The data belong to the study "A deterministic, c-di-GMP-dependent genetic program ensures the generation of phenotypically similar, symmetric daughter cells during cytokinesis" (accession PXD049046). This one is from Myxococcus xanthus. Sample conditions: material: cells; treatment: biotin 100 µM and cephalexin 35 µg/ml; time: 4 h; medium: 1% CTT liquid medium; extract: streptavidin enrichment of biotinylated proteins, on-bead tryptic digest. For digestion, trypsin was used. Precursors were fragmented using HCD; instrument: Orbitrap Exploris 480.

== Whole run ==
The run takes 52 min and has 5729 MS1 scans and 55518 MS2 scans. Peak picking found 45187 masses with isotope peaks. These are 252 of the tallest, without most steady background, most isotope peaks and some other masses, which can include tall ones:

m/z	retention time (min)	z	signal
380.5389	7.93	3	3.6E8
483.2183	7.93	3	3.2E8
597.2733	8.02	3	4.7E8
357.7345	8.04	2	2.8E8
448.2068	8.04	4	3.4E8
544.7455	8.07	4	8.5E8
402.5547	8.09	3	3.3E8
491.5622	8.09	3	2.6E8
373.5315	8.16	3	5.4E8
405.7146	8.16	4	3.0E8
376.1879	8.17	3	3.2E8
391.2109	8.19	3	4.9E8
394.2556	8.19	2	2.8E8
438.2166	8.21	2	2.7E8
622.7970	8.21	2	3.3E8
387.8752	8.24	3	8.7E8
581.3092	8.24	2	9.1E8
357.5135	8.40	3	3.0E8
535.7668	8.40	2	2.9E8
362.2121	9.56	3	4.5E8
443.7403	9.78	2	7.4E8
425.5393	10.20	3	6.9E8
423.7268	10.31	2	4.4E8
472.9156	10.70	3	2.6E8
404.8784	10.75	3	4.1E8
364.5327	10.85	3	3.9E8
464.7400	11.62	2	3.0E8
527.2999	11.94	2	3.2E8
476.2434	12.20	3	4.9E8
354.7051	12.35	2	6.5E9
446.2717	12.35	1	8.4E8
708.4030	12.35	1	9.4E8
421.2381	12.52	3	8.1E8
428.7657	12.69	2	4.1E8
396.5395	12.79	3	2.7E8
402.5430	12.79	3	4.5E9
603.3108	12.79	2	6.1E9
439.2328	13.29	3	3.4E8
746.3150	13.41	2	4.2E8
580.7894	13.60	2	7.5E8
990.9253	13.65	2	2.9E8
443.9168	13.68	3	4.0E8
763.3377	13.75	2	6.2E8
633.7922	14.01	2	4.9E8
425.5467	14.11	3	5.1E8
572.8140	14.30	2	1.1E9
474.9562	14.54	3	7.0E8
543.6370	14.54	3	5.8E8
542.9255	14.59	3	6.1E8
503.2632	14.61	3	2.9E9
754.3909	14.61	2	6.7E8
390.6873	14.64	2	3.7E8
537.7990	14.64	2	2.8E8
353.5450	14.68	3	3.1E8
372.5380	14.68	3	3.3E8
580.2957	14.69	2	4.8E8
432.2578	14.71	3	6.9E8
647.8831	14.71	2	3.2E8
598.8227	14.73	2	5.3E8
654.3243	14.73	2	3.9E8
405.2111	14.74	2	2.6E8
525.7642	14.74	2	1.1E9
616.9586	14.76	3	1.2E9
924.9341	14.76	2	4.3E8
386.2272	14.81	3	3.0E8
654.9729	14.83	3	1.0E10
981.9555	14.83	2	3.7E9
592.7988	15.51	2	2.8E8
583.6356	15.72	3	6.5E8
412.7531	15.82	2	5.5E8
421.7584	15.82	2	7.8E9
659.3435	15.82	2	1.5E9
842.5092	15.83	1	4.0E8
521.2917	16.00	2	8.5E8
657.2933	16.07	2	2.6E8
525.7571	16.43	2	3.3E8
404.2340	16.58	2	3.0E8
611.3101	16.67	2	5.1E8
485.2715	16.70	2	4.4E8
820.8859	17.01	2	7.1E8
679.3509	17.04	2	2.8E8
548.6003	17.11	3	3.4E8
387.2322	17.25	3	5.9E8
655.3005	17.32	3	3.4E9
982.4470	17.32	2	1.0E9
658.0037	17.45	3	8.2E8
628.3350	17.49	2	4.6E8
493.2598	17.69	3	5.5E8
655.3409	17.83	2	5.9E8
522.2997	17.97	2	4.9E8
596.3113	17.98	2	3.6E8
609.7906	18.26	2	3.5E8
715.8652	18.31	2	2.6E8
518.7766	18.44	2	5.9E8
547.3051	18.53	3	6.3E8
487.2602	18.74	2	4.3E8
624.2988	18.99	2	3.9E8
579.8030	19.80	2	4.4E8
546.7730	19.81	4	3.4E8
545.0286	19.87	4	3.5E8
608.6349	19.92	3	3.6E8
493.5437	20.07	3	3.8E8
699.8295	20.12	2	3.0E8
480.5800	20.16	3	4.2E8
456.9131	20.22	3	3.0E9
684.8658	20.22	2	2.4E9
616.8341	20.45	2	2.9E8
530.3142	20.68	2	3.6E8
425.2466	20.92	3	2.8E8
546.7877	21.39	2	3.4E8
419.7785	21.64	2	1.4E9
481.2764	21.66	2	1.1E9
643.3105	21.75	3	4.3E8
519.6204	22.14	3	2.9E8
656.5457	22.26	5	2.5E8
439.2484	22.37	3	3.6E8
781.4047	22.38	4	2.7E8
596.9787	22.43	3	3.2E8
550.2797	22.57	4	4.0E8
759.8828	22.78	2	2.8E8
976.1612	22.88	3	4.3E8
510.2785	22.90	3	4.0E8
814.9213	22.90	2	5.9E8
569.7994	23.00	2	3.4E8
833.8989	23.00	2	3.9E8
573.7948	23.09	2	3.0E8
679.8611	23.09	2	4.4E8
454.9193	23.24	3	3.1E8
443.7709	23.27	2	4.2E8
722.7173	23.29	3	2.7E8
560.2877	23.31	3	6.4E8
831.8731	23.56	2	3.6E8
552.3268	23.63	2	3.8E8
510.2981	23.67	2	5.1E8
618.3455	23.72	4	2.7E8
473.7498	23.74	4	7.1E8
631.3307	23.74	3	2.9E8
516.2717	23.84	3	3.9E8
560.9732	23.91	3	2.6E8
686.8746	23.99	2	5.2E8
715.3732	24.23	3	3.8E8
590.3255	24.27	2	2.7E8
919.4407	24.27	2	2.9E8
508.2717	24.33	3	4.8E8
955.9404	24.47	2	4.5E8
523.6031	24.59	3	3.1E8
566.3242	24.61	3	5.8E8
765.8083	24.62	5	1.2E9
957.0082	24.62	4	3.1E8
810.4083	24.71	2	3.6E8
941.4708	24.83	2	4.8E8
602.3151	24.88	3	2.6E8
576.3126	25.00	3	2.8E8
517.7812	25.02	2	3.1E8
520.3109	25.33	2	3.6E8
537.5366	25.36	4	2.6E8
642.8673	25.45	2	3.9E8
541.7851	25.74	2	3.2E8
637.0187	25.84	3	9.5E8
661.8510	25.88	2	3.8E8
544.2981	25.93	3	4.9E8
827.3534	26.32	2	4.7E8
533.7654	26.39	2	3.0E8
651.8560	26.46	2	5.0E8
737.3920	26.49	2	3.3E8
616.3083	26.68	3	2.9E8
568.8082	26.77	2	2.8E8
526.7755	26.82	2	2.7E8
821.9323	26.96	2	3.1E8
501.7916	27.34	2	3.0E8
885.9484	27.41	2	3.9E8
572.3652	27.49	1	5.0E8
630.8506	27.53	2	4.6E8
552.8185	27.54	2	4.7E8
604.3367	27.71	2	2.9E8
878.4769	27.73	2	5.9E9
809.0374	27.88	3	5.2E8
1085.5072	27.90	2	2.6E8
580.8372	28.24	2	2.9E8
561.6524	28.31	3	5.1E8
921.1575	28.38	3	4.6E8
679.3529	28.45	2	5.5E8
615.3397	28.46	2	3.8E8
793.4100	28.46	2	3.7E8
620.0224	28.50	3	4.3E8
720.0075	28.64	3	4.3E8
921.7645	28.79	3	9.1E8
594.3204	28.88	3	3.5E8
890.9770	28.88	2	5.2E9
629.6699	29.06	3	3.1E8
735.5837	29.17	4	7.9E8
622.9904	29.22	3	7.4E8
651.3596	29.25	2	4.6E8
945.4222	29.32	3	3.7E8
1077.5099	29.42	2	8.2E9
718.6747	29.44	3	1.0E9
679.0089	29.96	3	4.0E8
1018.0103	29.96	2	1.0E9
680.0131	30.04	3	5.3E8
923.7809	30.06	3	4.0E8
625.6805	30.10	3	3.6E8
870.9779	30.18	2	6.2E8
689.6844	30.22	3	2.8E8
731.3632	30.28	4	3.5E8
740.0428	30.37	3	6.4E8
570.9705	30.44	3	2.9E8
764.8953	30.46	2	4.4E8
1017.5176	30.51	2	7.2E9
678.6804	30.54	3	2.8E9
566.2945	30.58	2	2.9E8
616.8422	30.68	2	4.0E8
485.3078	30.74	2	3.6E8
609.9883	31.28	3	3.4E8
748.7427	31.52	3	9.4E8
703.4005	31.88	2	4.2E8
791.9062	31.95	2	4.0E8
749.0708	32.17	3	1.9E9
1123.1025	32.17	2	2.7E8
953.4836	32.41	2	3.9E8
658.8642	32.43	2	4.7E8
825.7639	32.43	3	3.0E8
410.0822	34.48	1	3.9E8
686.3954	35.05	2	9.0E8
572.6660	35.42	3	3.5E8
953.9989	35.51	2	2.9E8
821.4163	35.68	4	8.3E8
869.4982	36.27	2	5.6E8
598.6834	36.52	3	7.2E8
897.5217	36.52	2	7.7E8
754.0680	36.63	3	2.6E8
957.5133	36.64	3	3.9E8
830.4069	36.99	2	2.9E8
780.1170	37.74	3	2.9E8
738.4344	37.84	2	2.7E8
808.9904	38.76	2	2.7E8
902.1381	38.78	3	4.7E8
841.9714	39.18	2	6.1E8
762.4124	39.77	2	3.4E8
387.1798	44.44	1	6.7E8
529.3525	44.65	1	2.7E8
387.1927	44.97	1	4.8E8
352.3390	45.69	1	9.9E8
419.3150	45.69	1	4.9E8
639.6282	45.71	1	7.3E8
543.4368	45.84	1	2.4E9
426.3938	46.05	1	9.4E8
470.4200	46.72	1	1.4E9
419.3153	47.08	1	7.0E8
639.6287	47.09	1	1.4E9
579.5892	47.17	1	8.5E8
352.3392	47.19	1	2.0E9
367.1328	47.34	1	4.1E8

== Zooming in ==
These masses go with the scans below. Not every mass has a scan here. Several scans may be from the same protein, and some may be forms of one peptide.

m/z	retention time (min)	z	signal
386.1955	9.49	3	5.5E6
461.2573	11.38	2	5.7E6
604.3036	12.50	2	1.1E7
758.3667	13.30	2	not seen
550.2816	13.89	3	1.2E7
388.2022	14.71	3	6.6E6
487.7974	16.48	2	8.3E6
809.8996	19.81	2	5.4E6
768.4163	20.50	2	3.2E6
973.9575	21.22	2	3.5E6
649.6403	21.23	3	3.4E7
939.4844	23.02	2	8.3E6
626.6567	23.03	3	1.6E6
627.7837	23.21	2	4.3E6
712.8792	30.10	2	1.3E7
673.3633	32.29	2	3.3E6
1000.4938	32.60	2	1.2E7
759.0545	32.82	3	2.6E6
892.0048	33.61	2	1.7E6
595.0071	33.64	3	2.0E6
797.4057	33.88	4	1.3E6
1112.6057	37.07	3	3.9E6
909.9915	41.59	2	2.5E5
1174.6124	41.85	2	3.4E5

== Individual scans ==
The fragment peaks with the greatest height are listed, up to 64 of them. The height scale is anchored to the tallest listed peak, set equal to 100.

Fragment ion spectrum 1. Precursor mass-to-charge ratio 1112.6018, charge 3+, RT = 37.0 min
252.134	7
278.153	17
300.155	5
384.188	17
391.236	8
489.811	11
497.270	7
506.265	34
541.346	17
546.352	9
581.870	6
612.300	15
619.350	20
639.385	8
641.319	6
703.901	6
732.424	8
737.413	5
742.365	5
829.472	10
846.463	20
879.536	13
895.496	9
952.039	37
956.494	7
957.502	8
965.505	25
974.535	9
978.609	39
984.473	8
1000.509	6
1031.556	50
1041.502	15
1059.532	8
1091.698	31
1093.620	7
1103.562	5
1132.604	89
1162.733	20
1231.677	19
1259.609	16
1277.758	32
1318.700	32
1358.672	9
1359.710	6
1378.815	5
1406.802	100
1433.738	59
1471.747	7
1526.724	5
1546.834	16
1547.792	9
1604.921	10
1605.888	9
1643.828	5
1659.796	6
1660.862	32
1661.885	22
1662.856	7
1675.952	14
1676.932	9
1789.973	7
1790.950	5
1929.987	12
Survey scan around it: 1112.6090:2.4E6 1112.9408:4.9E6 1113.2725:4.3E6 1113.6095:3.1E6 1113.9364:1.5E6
Assignments:
278.153 y2
391.236 y3
506.265 y4
619.350 y5
732.424 y6
846.463 y7
974.535 y8
1031.556 y9
1132.604 y10
1231.677 y11
1318.700 y12
1433.738 y13
1546.834 y14
1660.862 y15
1929.987 y18
965.505 y18^2
541.346 b5
879.536 b8
978.609 b9
489.811 b9^2
1091.698 b10
546.352 b10^2
1162.733 b11
581.870 b11^2
1277.758 b12
639.385 b12^2
1406.802 b13
703.901 b13^2
1604.921 b15
1675.952 b16
1789.973 b17
895.496 b17^2
952.039 b18^2
957.502 y8-NH3
1643.828 y15-NH3
956.494 y18-H2O^2
829.472 b16-H2O^2
1378.815 a13
300.155 int(LAD)
384.188 int(PTAN)
497.270 int(PTANL)
612.300 int(PTANLD)
Hits:
1) ALVTRPQLVLADEPTANLDSVTGQNIIDLMK, near certain
Source protein: ABC transporter, ATP-binding protein (MXAN_2430, Q1D9M3)

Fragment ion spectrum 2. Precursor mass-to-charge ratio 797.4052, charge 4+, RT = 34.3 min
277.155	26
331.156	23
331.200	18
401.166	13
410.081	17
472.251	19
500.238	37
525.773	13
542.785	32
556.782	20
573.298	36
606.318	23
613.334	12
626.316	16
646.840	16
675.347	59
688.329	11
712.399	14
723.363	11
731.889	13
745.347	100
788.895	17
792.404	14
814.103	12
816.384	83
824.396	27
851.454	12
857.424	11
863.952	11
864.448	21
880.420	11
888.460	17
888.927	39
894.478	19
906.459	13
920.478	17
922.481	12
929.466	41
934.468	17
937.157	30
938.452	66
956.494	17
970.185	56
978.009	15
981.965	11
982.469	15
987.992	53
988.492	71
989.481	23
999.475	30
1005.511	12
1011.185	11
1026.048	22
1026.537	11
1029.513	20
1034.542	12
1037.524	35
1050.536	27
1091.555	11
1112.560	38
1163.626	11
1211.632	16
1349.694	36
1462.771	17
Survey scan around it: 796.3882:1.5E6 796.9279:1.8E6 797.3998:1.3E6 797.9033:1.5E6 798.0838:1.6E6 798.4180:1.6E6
Assignments:
922.481 b9
1050.536 b10
525.773 b10^2
1163.626 b11
646.840 b12^2
1349.694 b13
675.347 b13^2
1462.771 b14
731.889 b14^2
Hits:
1) AMVVELHAAQLEGLLAGDTPEARFQDFTR at M+1, toss-up
Source protein: Lantibiotic modification protein (MXAN_2857, Q1D8F5), if the peptide is right

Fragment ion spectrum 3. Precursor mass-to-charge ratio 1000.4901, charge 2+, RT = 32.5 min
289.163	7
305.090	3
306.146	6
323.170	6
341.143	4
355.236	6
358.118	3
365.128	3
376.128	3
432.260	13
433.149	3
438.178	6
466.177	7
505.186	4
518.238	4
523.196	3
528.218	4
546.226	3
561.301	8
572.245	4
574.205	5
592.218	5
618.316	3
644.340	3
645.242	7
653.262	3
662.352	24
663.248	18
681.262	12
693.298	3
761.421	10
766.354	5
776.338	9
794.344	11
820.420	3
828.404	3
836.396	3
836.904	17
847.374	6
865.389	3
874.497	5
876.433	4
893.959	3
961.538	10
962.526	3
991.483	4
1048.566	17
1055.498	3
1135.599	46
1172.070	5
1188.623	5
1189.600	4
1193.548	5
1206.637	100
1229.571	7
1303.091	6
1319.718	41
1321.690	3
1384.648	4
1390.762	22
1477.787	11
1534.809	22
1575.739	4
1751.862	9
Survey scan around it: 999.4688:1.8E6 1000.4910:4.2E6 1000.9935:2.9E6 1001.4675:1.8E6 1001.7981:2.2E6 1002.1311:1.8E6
Assignments:
432.260 y3
561.301 y4
662.352 y5
761.421 y6
874.497 y7
961.538 y8
1048.566 y9
1135.599 y10
1206.637 y11
1319.718 y12
1390.762 y13
1477.787 y14
1534.809 y15
1751.862 y17
876.433 y17^2
306.146 b3
466.177 b4
523.196 b5
681.262 b7
794.344 b8
865.389 b9
644.340 y5-H2O
1188.623 y11-H2O
1189.600 y11-NH3
505.186 b5-H2O
592.218 b6-H2O
663.248 b7-H2O
776.338 b8-H2O
847.374 b9-H2O
438.178 a4
766.354 a8
991.483 prec-H2O^2
305.090 int(C[Carbamidomethyl]GS)
365.128 int(FGC[Carbamidomethyl])
376.128 int(C[Carbamidomethyl]GSA)
Hits:
1) TFGC[Carbamidomethyl]GSAIASSSLVTEWVK, near certain
Source protein: Iron-sulfur cluster assembly scaffold protein IscU (iscU, A0A4Y6DLI8)

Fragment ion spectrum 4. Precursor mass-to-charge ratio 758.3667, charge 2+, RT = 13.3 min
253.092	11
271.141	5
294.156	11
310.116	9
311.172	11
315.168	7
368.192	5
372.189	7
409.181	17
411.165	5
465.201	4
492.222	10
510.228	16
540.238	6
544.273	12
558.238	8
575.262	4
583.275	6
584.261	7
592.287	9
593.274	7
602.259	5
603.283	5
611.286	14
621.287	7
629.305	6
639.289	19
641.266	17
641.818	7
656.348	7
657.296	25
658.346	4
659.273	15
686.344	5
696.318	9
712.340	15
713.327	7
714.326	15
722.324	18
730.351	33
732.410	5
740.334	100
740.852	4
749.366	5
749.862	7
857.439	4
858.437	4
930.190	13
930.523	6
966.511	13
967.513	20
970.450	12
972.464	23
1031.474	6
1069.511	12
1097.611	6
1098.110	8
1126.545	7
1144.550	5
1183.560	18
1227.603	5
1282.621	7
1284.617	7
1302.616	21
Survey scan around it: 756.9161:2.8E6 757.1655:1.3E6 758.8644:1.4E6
Assignments:
544.273 y6
1031.474 y10
1144.550 y11
1302.616 y13
271.141 b3
372.189 b4
857.439 b8
972.464 b9
1069.511 b10
1183.560 b11
592.287 b11^2
1282.621 b12
641.818 b12^2
315.168 y4-H2O
1126.545 y11-H2O
1284.617 y13-H2O
583.275 b6-NH3
712.340 b14-NH3^2
749.366 prec-H2O^2
749.862 prec-NH3^2
311.172 int(PNV)
368.192 int(PNVG)
858.437 b8 isotope
Hits:
1) NVGTLDKEDPNVGTG, near certain
Source protein: Iron-sulfur cluster assembly scaffold protein IscU (iscU, A0A4Y6DLI8)

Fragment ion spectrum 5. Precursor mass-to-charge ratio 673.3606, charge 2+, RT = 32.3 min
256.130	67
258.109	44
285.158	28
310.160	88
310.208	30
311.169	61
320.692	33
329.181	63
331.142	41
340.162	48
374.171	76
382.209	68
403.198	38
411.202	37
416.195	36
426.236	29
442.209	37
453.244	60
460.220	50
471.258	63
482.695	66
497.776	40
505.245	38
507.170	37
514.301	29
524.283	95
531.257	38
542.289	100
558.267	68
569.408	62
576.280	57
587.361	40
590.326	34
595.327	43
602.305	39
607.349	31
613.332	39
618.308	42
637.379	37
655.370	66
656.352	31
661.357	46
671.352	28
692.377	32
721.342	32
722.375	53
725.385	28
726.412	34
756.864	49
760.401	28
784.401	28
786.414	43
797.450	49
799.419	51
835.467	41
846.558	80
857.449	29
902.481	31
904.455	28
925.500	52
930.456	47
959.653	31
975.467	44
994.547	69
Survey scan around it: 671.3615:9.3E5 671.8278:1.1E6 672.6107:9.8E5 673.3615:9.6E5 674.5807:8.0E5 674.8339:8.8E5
Assignments:
329.181 b4
471.258 b6
542.289 b7
655.370 b8
726.412 b9
797.450 b10
925.500 b12
256.130 y3-H2O
403.198 y4-H2O
460.220 y5-H2O
531.257 y6-H2O
602.305 y7-H2O
786.414 y9-H2O
857.449 y10-H2O
311.169 b4-H2O
382.209 b5-H2O
453.244 b6-H2O
524.283 b7-H2O
637.379 b8-H2O
Hits:
1) GGLTAAAIAAAGFGTP, very likely
Source protein: Riboflavin synthase (ribE, Q1D348)

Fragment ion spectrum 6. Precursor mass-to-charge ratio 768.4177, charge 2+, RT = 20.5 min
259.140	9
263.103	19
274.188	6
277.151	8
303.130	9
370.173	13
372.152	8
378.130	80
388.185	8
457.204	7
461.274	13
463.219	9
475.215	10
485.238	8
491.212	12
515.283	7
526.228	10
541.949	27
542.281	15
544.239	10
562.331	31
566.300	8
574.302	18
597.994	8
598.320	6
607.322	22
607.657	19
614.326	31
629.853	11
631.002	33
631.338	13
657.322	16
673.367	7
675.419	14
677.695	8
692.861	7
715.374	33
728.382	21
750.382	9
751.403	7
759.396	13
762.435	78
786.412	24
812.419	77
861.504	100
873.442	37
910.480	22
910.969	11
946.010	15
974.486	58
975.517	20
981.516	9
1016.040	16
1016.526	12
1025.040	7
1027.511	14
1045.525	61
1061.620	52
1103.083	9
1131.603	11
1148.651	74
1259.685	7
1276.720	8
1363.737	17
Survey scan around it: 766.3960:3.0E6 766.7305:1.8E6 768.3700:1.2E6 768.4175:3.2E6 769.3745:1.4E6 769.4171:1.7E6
Assignments:
461.274 y4
762.435 y7
861.504 y8
1061.620 y10
1148.651 y11
1276.720 y12
1363.737 y13
388.185 b4
475.215 b5
1259.685 y12-NH3
629.853 y12-H2O^2
673.367 y13-H2O^2
370.173 b4-H2O
457.204 b5-H2O
544.239 b6-H2O
657.322 b7-H2O
303.130 int(SQS)
Hits:
1) TASQSSIVSITNVTK, near certain
Source protein: ABC transporter, ATP-binding protein (MXAN_2430, Q1D9M3)

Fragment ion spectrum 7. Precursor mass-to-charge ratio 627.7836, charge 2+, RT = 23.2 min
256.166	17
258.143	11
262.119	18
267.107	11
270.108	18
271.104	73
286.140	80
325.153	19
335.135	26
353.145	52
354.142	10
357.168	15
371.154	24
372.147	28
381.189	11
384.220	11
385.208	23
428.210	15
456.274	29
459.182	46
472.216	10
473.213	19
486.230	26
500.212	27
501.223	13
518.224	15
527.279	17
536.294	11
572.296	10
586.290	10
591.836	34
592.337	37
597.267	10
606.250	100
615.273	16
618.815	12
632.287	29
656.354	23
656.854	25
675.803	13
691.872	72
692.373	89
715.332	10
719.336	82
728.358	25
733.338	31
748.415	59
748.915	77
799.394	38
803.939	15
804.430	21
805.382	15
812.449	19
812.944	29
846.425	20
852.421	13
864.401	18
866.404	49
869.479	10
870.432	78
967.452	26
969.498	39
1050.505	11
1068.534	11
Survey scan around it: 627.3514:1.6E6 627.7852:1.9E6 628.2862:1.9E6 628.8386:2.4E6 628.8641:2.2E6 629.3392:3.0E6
Assignments:
271.104 y2
372.147 y3
459.182 y4
606.250 y5
719.336 y6
866.404 y7
967.452 y8
354.142 y3-H2O
270.108 b3-H2O
371.154 b4-H2O
518.224 b5-H2O
473.213 int(FSTH)
Hits:
1) EGTTFIFSTHD, near certain
Source protein: ABC transporter, ATP-binding protein (MXAN_2430, Q1D9M3)

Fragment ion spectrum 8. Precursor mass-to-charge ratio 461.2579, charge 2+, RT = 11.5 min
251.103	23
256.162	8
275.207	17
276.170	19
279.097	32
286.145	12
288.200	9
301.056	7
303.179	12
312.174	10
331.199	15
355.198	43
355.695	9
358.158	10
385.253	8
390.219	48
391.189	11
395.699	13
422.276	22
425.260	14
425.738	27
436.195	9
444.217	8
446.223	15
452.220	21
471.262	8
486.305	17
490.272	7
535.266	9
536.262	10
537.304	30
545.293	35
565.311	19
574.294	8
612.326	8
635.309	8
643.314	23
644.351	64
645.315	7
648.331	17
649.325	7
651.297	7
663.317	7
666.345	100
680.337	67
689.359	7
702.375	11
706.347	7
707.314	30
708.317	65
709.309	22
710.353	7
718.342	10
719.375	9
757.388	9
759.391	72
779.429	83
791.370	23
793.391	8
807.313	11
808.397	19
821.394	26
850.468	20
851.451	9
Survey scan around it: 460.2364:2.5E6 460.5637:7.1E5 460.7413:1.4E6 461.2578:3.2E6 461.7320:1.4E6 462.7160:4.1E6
Assignments:
275.207 y2
422.276 y3
537.304 y4
666.345 y5
779.429 y6
390.219 y6^2
850.468 y7
425.738 y7^2
256.162 b3
648.331 y5-H2O
649.325 y5-NH3
757.388 b7-H2O
358.158 int(IED)
Hits:
1) AAIEDFKK, very likely
Source protein: Iron-sulfur cluster assembly scaffold protein IscU (iscU, A0A4Y6DLI8)

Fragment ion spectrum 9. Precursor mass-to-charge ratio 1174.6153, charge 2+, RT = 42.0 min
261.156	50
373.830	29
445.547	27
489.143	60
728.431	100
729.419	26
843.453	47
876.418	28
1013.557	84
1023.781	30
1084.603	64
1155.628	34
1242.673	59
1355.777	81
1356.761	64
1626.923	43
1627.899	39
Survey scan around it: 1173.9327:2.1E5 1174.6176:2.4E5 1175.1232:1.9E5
Assignments:
261.156 y3
728.431 y8
843.453 y9
1013.557 y11
1084.603 y12
1155.628 y13
1242.673 y14
1355.777 y15
1626.923 y18
876.418 b9-H2O
Hits:
1) TTTTSMVATVLSAAGLDPTAVVGGK, very likely
Source protein: UDP-N-acetylmuramate--L-alanine ligase (murC, Q1D0T1)

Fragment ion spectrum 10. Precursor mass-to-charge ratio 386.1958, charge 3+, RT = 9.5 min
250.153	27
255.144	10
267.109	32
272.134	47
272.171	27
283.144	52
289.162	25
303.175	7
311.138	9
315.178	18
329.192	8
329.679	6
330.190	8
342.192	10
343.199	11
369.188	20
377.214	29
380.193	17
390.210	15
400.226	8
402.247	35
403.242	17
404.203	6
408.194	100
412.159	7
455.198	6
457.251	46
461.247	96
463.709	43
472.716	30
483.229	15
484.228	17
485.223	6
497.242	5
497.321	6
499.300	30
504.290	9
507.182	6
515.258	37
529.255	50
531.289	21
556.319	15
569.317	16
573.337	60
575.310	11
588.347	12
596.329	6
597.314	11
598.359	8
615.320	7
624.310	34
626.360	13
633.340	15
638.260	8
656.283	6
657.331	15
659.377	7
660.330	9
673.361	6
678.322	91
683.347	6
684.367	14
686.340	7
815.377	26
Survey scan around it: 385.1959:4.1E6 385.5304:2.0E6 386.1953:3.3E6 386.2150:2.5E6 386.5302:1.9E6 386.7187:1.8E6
Assignments:
272.171 y2
515.258 y4
678.322 y5
815.377 y6
408.194 y6^2
472.716 y7^2
529.255 y8^2
255.144 y2-NH3
369.188 y3-NH3
497.242 y4-H2O
463.709 y7-H2O^2
461.247 b4-H2O
624.310 b5-H2O
483.229 b8-NH3^2
380.193 prec-H2O^3
267.109 int(EH)
Hits:
1) VIEHYENPR, near certain
Source protein: Iron-sulfur cluster assembly scaffold protein IscU (iscU, A0A4Y6DLI8)

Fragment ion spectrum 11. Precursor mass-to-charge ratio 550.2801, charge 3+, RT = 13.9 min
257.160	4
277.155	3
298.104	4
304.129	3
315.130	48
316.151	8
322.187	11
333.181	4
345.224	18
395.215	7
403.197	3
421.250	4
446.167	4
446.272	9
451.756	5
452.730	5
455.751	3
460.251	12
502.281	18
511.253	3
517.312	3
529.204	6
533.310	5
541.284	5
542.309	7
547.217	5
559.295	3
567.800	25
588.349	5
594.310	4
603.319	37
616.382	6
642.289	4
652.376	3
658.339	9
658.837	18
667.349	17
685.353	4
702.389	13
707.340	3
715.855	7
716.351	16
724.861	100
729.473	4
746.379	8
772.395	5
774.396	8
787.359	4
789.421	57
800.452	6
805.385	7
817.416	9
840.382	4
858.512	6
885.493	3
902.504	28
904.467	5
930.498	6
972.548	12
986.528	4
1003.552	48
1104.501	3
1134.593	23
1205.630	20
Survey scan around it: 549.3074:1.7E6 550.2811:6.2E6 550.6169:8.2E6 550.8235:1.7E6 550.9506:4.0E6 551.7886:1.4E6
Assignments:
345.224 y3
460.251 y4
588.349 y5
702.389 y6
789.421 y7
395.215 y7^2
902.504 y8
451.756 y8^2
1003.552 y9
502.281 y9^2
1134.593 y10
567.800 y10^2
1205.630 y11
603.319 y11^2
667.349 y12^2
724.861 y13^2
774.396 y14^2
316.151 b3
772.395 y7-NH3
986.528 y9-NH3
594.310 y11-H2O^2
658.339 y12-H2O^2
658.837 y12-NH3^2
715.855 y13-H2O^2
716.351 y13-NH3^2
315.130 int(DQA)
446.167 int(DQAM)
Hits:
1) TVDQAMTISNKDVAR, near certain
Source protein: Iron-sulfur cluster assembly scaffold protein IscU (iscU, A0A4Y6DLI8)

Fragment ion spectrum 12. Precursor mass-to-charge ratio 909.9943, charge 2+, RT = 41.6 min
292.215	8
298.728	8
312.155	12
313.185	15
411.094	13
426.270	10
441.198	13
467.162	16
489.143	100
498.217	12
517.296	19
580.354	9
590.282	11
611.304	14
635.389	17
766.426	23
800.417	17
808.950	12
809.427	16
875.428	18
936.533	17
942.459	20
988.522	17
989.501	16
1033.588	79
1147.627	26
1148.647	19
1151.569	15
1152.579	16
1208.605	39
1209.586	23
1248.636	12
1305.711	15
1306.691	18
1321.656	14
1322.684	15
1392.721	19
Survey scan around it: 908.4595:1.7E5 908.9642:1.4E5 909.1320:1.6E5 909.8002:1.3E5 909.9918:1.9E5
Assignments:
590.282 y5
875.428 y8
988.522 y9
1151.569 y10
1208.605 y11
1321.656 y12
1392.721 y13
313.185 b4
426.270 b5
1152.579 y10 isotope
Hits:
1) AGIALALGYLGDITQDAR at M+1, toss-up
2) AGIALALGYLADVTQDAR at M+1, long shot
The fragments do not clearly separate these candidates.

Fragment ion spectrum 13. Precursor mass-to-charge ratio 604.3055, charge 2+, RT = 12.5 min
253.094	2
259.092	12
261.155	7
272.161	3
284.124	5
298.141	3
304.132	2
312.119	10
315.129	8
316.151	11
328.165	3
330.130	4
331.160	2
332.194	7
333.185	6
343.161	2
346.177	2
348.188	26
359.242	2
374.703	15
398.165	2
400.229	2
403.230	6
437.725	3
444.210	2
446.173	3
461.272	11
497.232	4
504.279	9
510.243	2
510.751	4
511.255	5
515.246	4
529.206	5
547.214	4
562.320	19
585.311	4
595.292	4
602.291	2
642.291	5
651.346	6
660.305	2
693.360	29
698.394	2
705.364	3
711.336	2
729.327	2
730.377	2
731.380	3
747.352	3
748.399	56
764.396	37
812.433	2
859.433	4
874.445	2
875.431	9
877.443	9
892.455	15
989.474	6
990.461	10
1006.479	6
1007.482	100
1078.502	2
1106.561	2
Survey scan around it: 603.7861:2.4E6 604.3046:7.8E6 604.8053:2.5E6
Relative to scan 11, the neutral mass is about 441.22 Da lighter. Recurring here: that scan's b3. Moved by the same mass: scan 11's y8 to 461.272 (y4 here), y9 to 562.320 (y5 here), y10 to 693.360 (y6 here), y11 to 764.396 (y7 here).
Assignments:
261.155 y2
348.188 y3
461.272 y4
562.320 y5
693.360 y6
764.396 y7
892.455 y8
1007.482 y9
1106.561 y10
316.151 b3
444.210 b4
515.246 b5
331.160 y3-NH3
874.445 y8-H2O
875.431 y8-NH3
437.725 y8-H2O^2
989.474 y9-H2O
990.461 y9-NH3
298.141 b3-H2O
497.232 b5-H2O
729.327 b7-H2O
595.292 prec-H2O^2
304.132 int(AMT)
315.129 int(DQA)
343.161 int(VDQ)
346.177 int(MTI)
446.173 int(DQAM)
Hits:
1) TVDQAMTISNK, near certain
Source protein: Iron-sulfur cluster assembly scaffold protein IscU (iscU, A0A4Y6DLI8)

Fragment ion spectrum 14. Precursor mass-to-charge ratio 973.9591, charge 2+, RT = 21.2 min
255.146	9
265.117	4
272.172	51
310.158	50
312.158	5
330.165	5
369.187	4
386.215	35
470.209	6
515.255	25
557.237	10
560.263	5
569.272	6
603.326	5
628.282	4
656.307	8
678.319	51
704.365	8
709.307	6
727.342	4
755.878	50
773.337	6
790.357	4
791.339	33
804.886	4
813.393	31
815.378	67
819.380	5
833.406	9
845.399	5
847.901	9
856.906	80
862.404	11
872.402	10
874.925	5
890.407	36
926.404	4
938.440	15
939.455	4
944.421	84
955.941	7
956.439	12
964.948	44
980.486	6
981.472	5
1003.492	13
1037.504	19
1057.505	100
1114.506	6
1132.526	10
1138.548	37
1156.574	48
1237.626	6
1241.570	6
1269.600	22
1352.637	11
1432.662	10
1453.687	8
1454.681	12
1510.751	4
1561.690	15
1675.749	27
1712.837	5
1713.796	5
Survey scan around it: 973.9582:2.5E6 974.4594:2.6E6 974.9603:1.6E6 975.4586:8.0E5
Against scan 10, this peptide measures about 790.34 Da heavier. The peaks in common include that scan's y2, y4, y5 and y6.
Assignments:
272.172 y2
386.215 y3
515.255 y4
678.319 y5
815.378 y6
944.421 y7
1057.505 y8
1156.574 y9
1510.751 y10
755.878 y10^2
813.393 y11^2
856.906 y12^2
938.440 y13^2
791.339 b5
890.407 b6
1003.492 b7
1132.526 b8
1269.600 b9
1432.662 b10
1561.690 b11
1675.749 b12
255.146 y2-NH3
369.187 y3-NH3
926.404 y7-H2O
804.886 y11-NH3^2
847.901 y12-H2O^2
773.337 b5-H2O
872.402 b6-H2O
964.948 prec-H2O^2
470.209 int(DK[Biotin])
557.237 int(SDK[Biotin])
569.272 int(DK[Biotin]V)
656.307 int(SDK[Biotin]V)
Hits:
1) AYSDK[Biotin]VIEHYENPR, very likely
Source protein: Iron-sulfur cluster assembly scaffold protein IscU (iscU, A0A4Y6DLI8)

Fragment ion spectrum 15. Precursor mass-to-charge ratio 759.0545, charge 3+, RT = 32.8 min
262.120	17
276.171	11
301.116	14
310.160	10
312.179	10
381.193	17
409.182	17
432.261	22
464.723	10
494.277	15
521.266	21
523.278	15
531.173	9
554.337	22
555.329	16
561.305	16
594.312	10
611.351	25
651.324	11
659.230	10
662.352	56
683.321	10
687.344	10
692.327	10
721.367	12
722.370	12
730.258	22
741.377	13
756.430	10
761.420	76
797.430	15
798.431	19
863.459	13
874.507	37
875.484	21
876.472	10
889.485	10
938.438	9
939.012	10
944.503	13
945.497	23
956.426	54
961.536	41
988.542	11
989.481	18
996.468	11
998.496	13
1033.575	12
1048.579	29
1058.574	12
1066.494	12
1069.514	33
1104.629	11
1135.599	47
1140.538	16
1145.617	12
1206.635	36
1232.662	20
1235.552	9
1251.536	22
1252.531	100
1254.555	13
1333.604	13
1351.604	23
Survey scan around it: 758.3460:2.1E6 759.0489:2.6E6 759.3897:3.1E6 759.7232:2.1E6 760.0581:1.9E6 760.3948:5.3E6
Relative to scan 3, this peptide measures about 275.18 Da heavier. Recurring here: that scan's y3, y4, y5, y6, y7, y8, y10 and y11. Shifted by that mass: scan 3's b7 to 956.426 (b9 here), b8 to 1069.514 (b10 here).
Assignments:
432.261 y3
561.305 y4
662.352 y5
761.420 y6
874.507 y7
961.536 y8
1135.599 y10
1206.635 y11
276.171 b2
956.426 b9
1069.514 b10
944.503 y8-NH3
692.327 b14-H2O^2
Hits:
1) FKTFGC[Carbamidomethyl]GSAIASSSLVTEWVK, near certain
Source protein: Iron-sulfur cluster assembly scaffold protein IscU (iscU, A0A4Y6DLI8)

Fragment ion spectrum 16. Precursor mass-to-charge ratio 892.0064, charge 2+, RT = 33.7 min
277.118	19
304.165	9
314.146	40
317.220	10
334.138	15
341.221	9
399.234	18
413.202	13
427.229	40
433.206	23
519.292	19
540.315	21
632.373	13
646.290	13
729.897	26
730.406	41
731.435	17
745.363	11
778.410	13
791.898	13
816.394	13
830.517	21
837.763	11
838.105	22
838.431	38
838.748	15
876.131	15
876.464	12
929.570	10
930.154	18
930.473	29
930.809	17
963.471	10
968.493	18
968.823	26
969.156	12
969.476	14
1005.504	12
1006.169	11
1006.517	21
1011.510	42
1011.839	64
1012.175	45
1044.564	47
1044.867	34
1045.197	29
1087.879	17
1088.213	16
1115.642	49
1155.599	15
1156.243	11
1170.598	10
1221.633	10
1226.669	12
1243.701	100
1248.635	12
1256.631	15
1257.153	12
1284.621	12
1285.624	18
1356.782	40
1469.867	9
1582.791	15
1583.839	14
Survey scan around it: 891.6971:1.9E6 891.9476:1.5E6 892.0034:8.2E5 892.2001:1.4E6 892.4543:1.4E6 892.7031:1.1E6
Assignments:
519.292 y5
632.373 y6
731.435 y7
830.517 y8
929.570 y9
1115.642 y11
1243.701 y12
1356.782 y13
1469.867 y14
314.146 b3
427.229 b4
540.315 b5
1226.669 y12-NH3
399.234 a4
341.221 int(NLI)
Hits:
1) AQNLIQADVVVISSAVR, near certain
Source protein: UDP-N-acetylmuramate--L-alanine ligase (murC, Q1D0T1)
Looks chimeric with: VDTGC[Carbamidomethyl]IVAFQPTVDYDIQM[Oxidation]VSGIK (3+), giving y3 317.220, b6 646.290, y7 778.410, b8 816.394, y9 1006.517, y11 1284.621

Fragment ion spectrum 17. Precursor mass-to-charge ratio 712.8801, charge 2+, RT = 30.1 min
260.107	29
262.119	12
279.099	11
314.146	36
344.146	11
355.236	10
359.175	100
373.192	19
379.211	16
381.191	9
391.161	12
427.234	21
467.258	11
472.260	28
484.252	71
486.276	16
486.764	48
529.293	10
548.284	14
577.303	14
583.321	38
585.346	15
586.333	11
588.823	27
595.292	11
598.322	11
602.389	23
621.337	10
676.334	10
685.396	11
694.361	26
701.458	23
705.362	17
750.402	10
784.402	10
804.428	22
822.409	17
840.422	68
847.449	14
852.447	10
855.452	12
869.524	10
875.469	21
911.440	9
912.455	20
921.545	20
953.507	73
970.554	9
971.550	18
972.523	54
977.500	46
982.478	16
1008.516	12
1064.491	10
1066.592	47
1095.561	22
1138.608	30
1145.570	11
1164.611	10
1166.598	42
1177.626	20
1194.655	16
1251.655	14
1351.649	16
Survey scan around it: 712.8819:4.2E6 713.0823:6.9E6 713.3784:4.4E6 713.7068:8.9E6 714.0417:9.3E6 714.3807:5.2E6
Assignments:
314.146 y3
427.234 y4
484.252 y5
583.321 y6
840.422 y8
953.507 y9
1066.592 y10
1194.655 y11
359.175 b3
472.260 b4
585.346 b5
822.409 y8-H2O
1177.626 y11-NH3
588.823 y11-H2O^2
260.107 int(MQ)
355.236 int(QLL)
373.192 int(MQL)
486.276 int(MQLL)
Hits:
1) VMQLLEQVGLASH, near certain
Source protein: ABC transporter, ATP-binding protein (MXAN_2430, Q1D9M3)

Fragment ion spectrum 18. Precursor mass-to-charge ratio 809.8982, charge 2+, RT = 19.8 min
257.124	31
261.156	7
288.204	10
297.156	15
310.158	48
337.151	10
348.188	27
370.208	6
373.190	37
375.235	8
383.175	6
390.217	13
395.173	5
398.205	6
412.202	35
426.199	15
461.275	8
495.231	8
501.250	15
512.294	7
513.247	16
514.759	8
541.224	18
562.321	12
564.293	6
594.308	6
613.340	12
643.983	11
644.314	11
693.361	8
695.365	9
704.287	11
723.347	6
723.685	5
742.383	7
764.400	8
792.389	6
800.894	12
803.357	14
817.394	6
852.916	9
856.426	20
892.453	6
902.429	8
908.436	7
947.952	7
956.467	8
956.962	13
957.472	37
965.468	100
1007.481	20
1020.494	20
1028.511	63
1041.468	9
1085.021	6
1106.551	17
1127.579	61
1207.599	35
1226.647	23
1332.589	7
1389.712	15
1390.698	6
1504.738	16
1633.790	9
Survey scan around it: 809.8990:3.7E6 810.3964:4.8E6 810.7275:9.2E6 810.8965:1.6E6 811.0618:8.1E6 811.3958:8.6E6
Compared with scan 13, the neutral mass is about 411.19 Da heavier. The peaks in common include that scan's y3, y4, y5, y6, y7, y8, y9 and y10.
Assignments:
261.156 y2
348.188 y3
461.275 y4
562.321 y5
693.361 y6
764.400 y7
892.453 y8
1007.481 y9
1106.551 y10
1207.599 y11
412.202 b2
513.247 b3
395.173 b2-NH3
594.308 b4-H2O
908.436 b7-H2O
800.894 prec-H2O^2
Hits:
1) GK[Biotin]TVDQAMTISNK, very likely
Source protein: Iron-sulfur cluster assembly scaffold protein IscU (iscU, A0A4Y6DLI8)

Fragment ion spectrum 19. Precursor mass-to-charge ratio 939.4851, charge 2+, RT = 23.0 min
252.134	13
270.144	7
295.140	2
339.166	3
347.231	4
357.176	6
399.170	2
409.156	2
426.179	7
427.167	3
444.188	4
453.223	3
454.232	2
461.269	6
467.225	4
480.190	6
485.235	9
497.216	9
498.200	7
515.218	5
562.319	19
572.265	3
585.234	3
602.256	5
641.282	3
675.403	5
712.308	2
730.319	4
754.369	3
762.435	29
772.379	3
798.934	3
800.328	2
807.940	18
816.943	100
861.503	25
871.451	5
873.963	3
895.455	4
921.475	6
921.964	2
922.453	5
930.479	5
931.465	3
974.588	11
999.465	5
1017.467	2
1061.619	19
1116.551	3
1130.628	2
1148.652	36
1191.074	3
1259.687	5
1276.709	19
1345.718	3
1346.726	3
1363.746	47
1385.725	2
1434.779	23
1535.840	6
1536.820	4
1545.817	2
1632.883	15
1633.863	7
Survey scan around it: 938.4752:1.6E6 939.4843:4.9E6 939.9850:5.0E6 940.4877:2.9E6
Compared with scan 6, the neutral mass is about 342.13 Da heavier. The peaks in common include that scan's y4, y7, y8, y10, y11, y12 and y13. Moved by the same mass: that scan's b4 to 730.319 (b7 here).
Assignments:
347.231 y3
461.269 y4
562.319 y5
675.403 y6
762.435 y7
861.503 y8
974.588 y9
1061.619 y10
1148.652 y11
1276.709 y12
1363.746 y13
1434.779 y14
1535.840 y15
1632.883 y16
816.943 y16^2
873.963 y17^2
444.188 b4
602.256 b6
730.319 b7
1017.467 b10
1259.687 y12-NH3
1346.726 y13-NH3
807.940 y16-H2O^2
426.179 b4-H2O
427.167 b4-NH3
497.216 b5-H2O
498.200 b5-NH3
585.234 b6-NH3
712.308 b7-H2O
800.328 b8-NH3
999.465 b10-H2O
930.479 prec-H2O^2
252.134 int(PTA-H2O)
270.144 int(PTA)
357.176 int(PTAS)
485.235 int(PTASQ)
572.265 int(PTASQS)
Hits:
1) MNPTASQSSIVSITNVTK, near certain
Source protein: ABC transporter, ATP-binding protein (MXAN_2430, Q1D9M3)

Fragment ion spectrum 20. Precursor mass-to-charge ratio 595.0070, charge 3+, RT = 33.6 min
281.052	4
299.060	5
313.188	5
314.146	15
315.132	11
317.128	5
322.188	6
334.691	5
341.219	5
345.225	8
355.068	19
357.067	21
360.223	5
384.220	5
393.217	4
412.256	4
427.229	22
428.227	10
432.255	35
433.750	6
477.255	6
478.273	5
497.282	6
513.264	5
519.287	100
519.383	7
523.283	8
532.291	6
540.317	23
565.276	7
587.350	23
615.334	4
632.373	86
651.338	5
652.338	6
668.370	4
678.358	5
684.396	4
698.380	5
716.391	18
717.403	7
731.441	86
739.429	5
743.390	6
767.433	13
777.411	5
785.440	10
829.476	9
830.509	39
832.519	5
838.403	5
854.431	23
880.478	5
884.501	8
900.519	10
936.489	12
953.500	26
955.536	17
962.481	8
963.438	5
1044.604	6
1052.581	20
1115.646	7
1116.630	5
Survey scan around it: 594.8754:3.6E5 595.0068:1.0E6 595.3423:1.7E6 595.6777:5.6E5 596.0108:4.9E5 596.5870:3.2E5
Same neutral mass as scan 16, at another charge and at about the same time. The peaks in common include that scan's b3, b4, b5, y5, y6, y7, y8 and y11.
Assignments:
345.225 y3
432.255 y4
519.287 y5
632.373 y6
731.441 y7
830.509 y8
1044.604 y10
1115.646 y11
314.146 b3
427.229 b4
540.317 b5
668.370 b6
854.431 b8
953.500 b9
1052.581 b10
615.334 y6-NH3
523.283 b5-NH3
651.338 b6-NH3
936.489 b9-NH3
313.188 int(IQA)
315.132 int(QAD)
341.219 int(NLI)
Hits:
1) AQNLIQADVVVISSAVR, near certain
Source protein: UDP-N-acetylmuramate--L-alanine ligase (murC, Q1D0T1)

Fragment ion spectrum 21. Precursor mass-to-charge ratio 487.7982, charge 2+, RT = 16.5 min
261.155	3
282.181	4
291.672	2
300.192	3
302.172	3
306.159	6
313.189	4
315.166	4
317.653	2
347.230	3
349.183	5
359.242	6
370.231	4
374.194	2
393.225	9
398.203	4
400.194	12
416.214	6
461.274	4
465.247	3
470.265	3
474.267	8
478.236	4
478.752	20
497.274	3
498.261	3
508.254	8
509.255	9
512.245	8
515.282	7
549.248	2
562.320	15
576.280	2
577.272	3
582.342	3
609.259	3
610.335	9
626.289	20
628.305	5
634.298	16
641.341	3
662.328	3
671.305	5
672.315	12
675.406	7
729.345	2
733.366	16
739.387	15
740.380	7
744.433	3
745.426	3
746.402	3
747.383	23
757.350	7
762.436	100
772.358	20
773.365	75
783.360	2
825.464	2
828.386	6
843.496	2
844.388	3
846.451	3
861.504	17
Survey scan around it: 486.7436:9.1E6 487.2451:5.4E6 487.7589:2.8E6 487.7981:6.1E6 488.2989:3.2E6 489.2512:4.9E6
Against scan 6, the neutral mass is about 561.24 Da lighter. The peaks in common include that scan's y4, y7 and y8.
Assignments:
347.230 y3
461.274 y4
562.320 y5
675.406 y6
762.436 y7
861.504 y8
300.192 b3
744.433 y7-H2O
843.496 y8-H2O
282.181 b3-H2O
302.172 int(SIT)
315.166 int(TNV)
416.214 int(SITN)
Hits:
1) IVSITNVTK, near certain
Source protein: ABC transporter, ATP-binding protein (MXAN_2430, Q1D9M3)

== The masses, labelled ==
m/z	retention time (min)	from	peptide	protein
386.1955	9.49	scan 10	VIEHYENPR	iscU
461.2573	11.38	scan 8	AAIEDFKK	iscU
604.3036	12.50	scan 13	TVDQAMTISNK	iscU
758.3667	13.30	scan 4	NVGTLDKEDPNVGTG	iscU
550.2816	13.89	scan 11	TVDQAMTISNKDVAR	iscU
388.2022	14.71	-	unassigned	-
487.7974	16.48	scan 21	IVSITNVTK	ABC transporter, ATP-binding protein (Q1D9M3)
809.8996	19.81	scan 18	GK[Biotin]TVDQAMTISNK	iscU
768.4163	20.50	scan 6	TASQSSIVSITNVTK	ABC transporter, ATP-binding protein (Q1D9M3)
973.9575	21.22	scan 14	AYSDK[Biotin]VIEHYENPR	iscU
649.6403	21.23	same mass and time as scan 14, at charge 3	AYSDK[Biotin]VIEHYENPR	iscU
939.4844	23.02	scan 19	MNPTASQSSIVSITNVTK	ABC transporter, ATP-binding protein (Q1D9M3)
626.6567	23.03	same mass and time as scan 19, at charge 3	MNPTASQSSIVSITNVTK	ABC transporter, ATP-binding protein (Q1D9M3)
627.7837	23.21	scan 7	EGTTFIFSTHD	ABC transporter, ATP-binding protein (Q1D9M3)
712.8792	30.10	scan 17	VMQLLEQVGLASH	ABC transporter, ATP-binding protein (Q1D9M3)
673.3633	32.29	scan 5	GGLTAAAIAAAGFGTP	ribE
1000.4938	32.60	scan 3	TFGC[Carbamidomethyl]GSAIASSSLVTEWVK	iscU
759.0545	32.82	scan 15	FKTFGC[Carbamidomethyl]GSAIASSSLVTEWVK	iscU
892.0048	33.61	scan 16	AQNLIQADVVVISSAVR	murC
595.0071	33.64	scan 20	AQNLIQADVVVISSAVR	murC
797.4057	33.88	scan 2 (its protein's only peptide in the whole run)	AMVVELHAAQLEGLLAGDTPEARFQDFTR at M+1 (only a guess)	Lantibiotic modification protein (Q1D8F5), if the peptide is right (rests on one peptide)
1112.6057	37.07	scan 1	ALVTRPQLVLADEPTANLDSVTGQNIIDLMK	ABC transporter, ATP-binding protein (Q1D9M3)
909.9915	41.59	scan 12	AGIALALGYLGDITQDAR at M+1 (uncertain)	-
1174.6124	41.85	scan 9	TTTTSMVATVLSAAGLDPTAVVGGK	murC

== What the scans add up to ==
- Scans 1, 6, 7, 17, 19 and 21: 6 peptides of ABC transporter, ATP-binding protein (MXAN_2430, Q1D9M3). These scans cover residues 1-18, 132-144, 165-195 and 201-211 of its 247 residues.
- Scans 3, 4, 8, 10, 11, 13, 14, 15 and 18: 9 peptides of Iron-sulfur cluster assembly scaffold protein IscU (iscU, A0A4Y6DLI8). These scans cover residues 2-30, 58-95 and 116-123 of its 133 residues.
- Scans 9, 16 and 20: 2 peptides of UDP-N-acetylmuramate--L-alanine ligase (murC, Q1D0T1). These scans cover residues 69-85 and 127-151 of its 472 residues.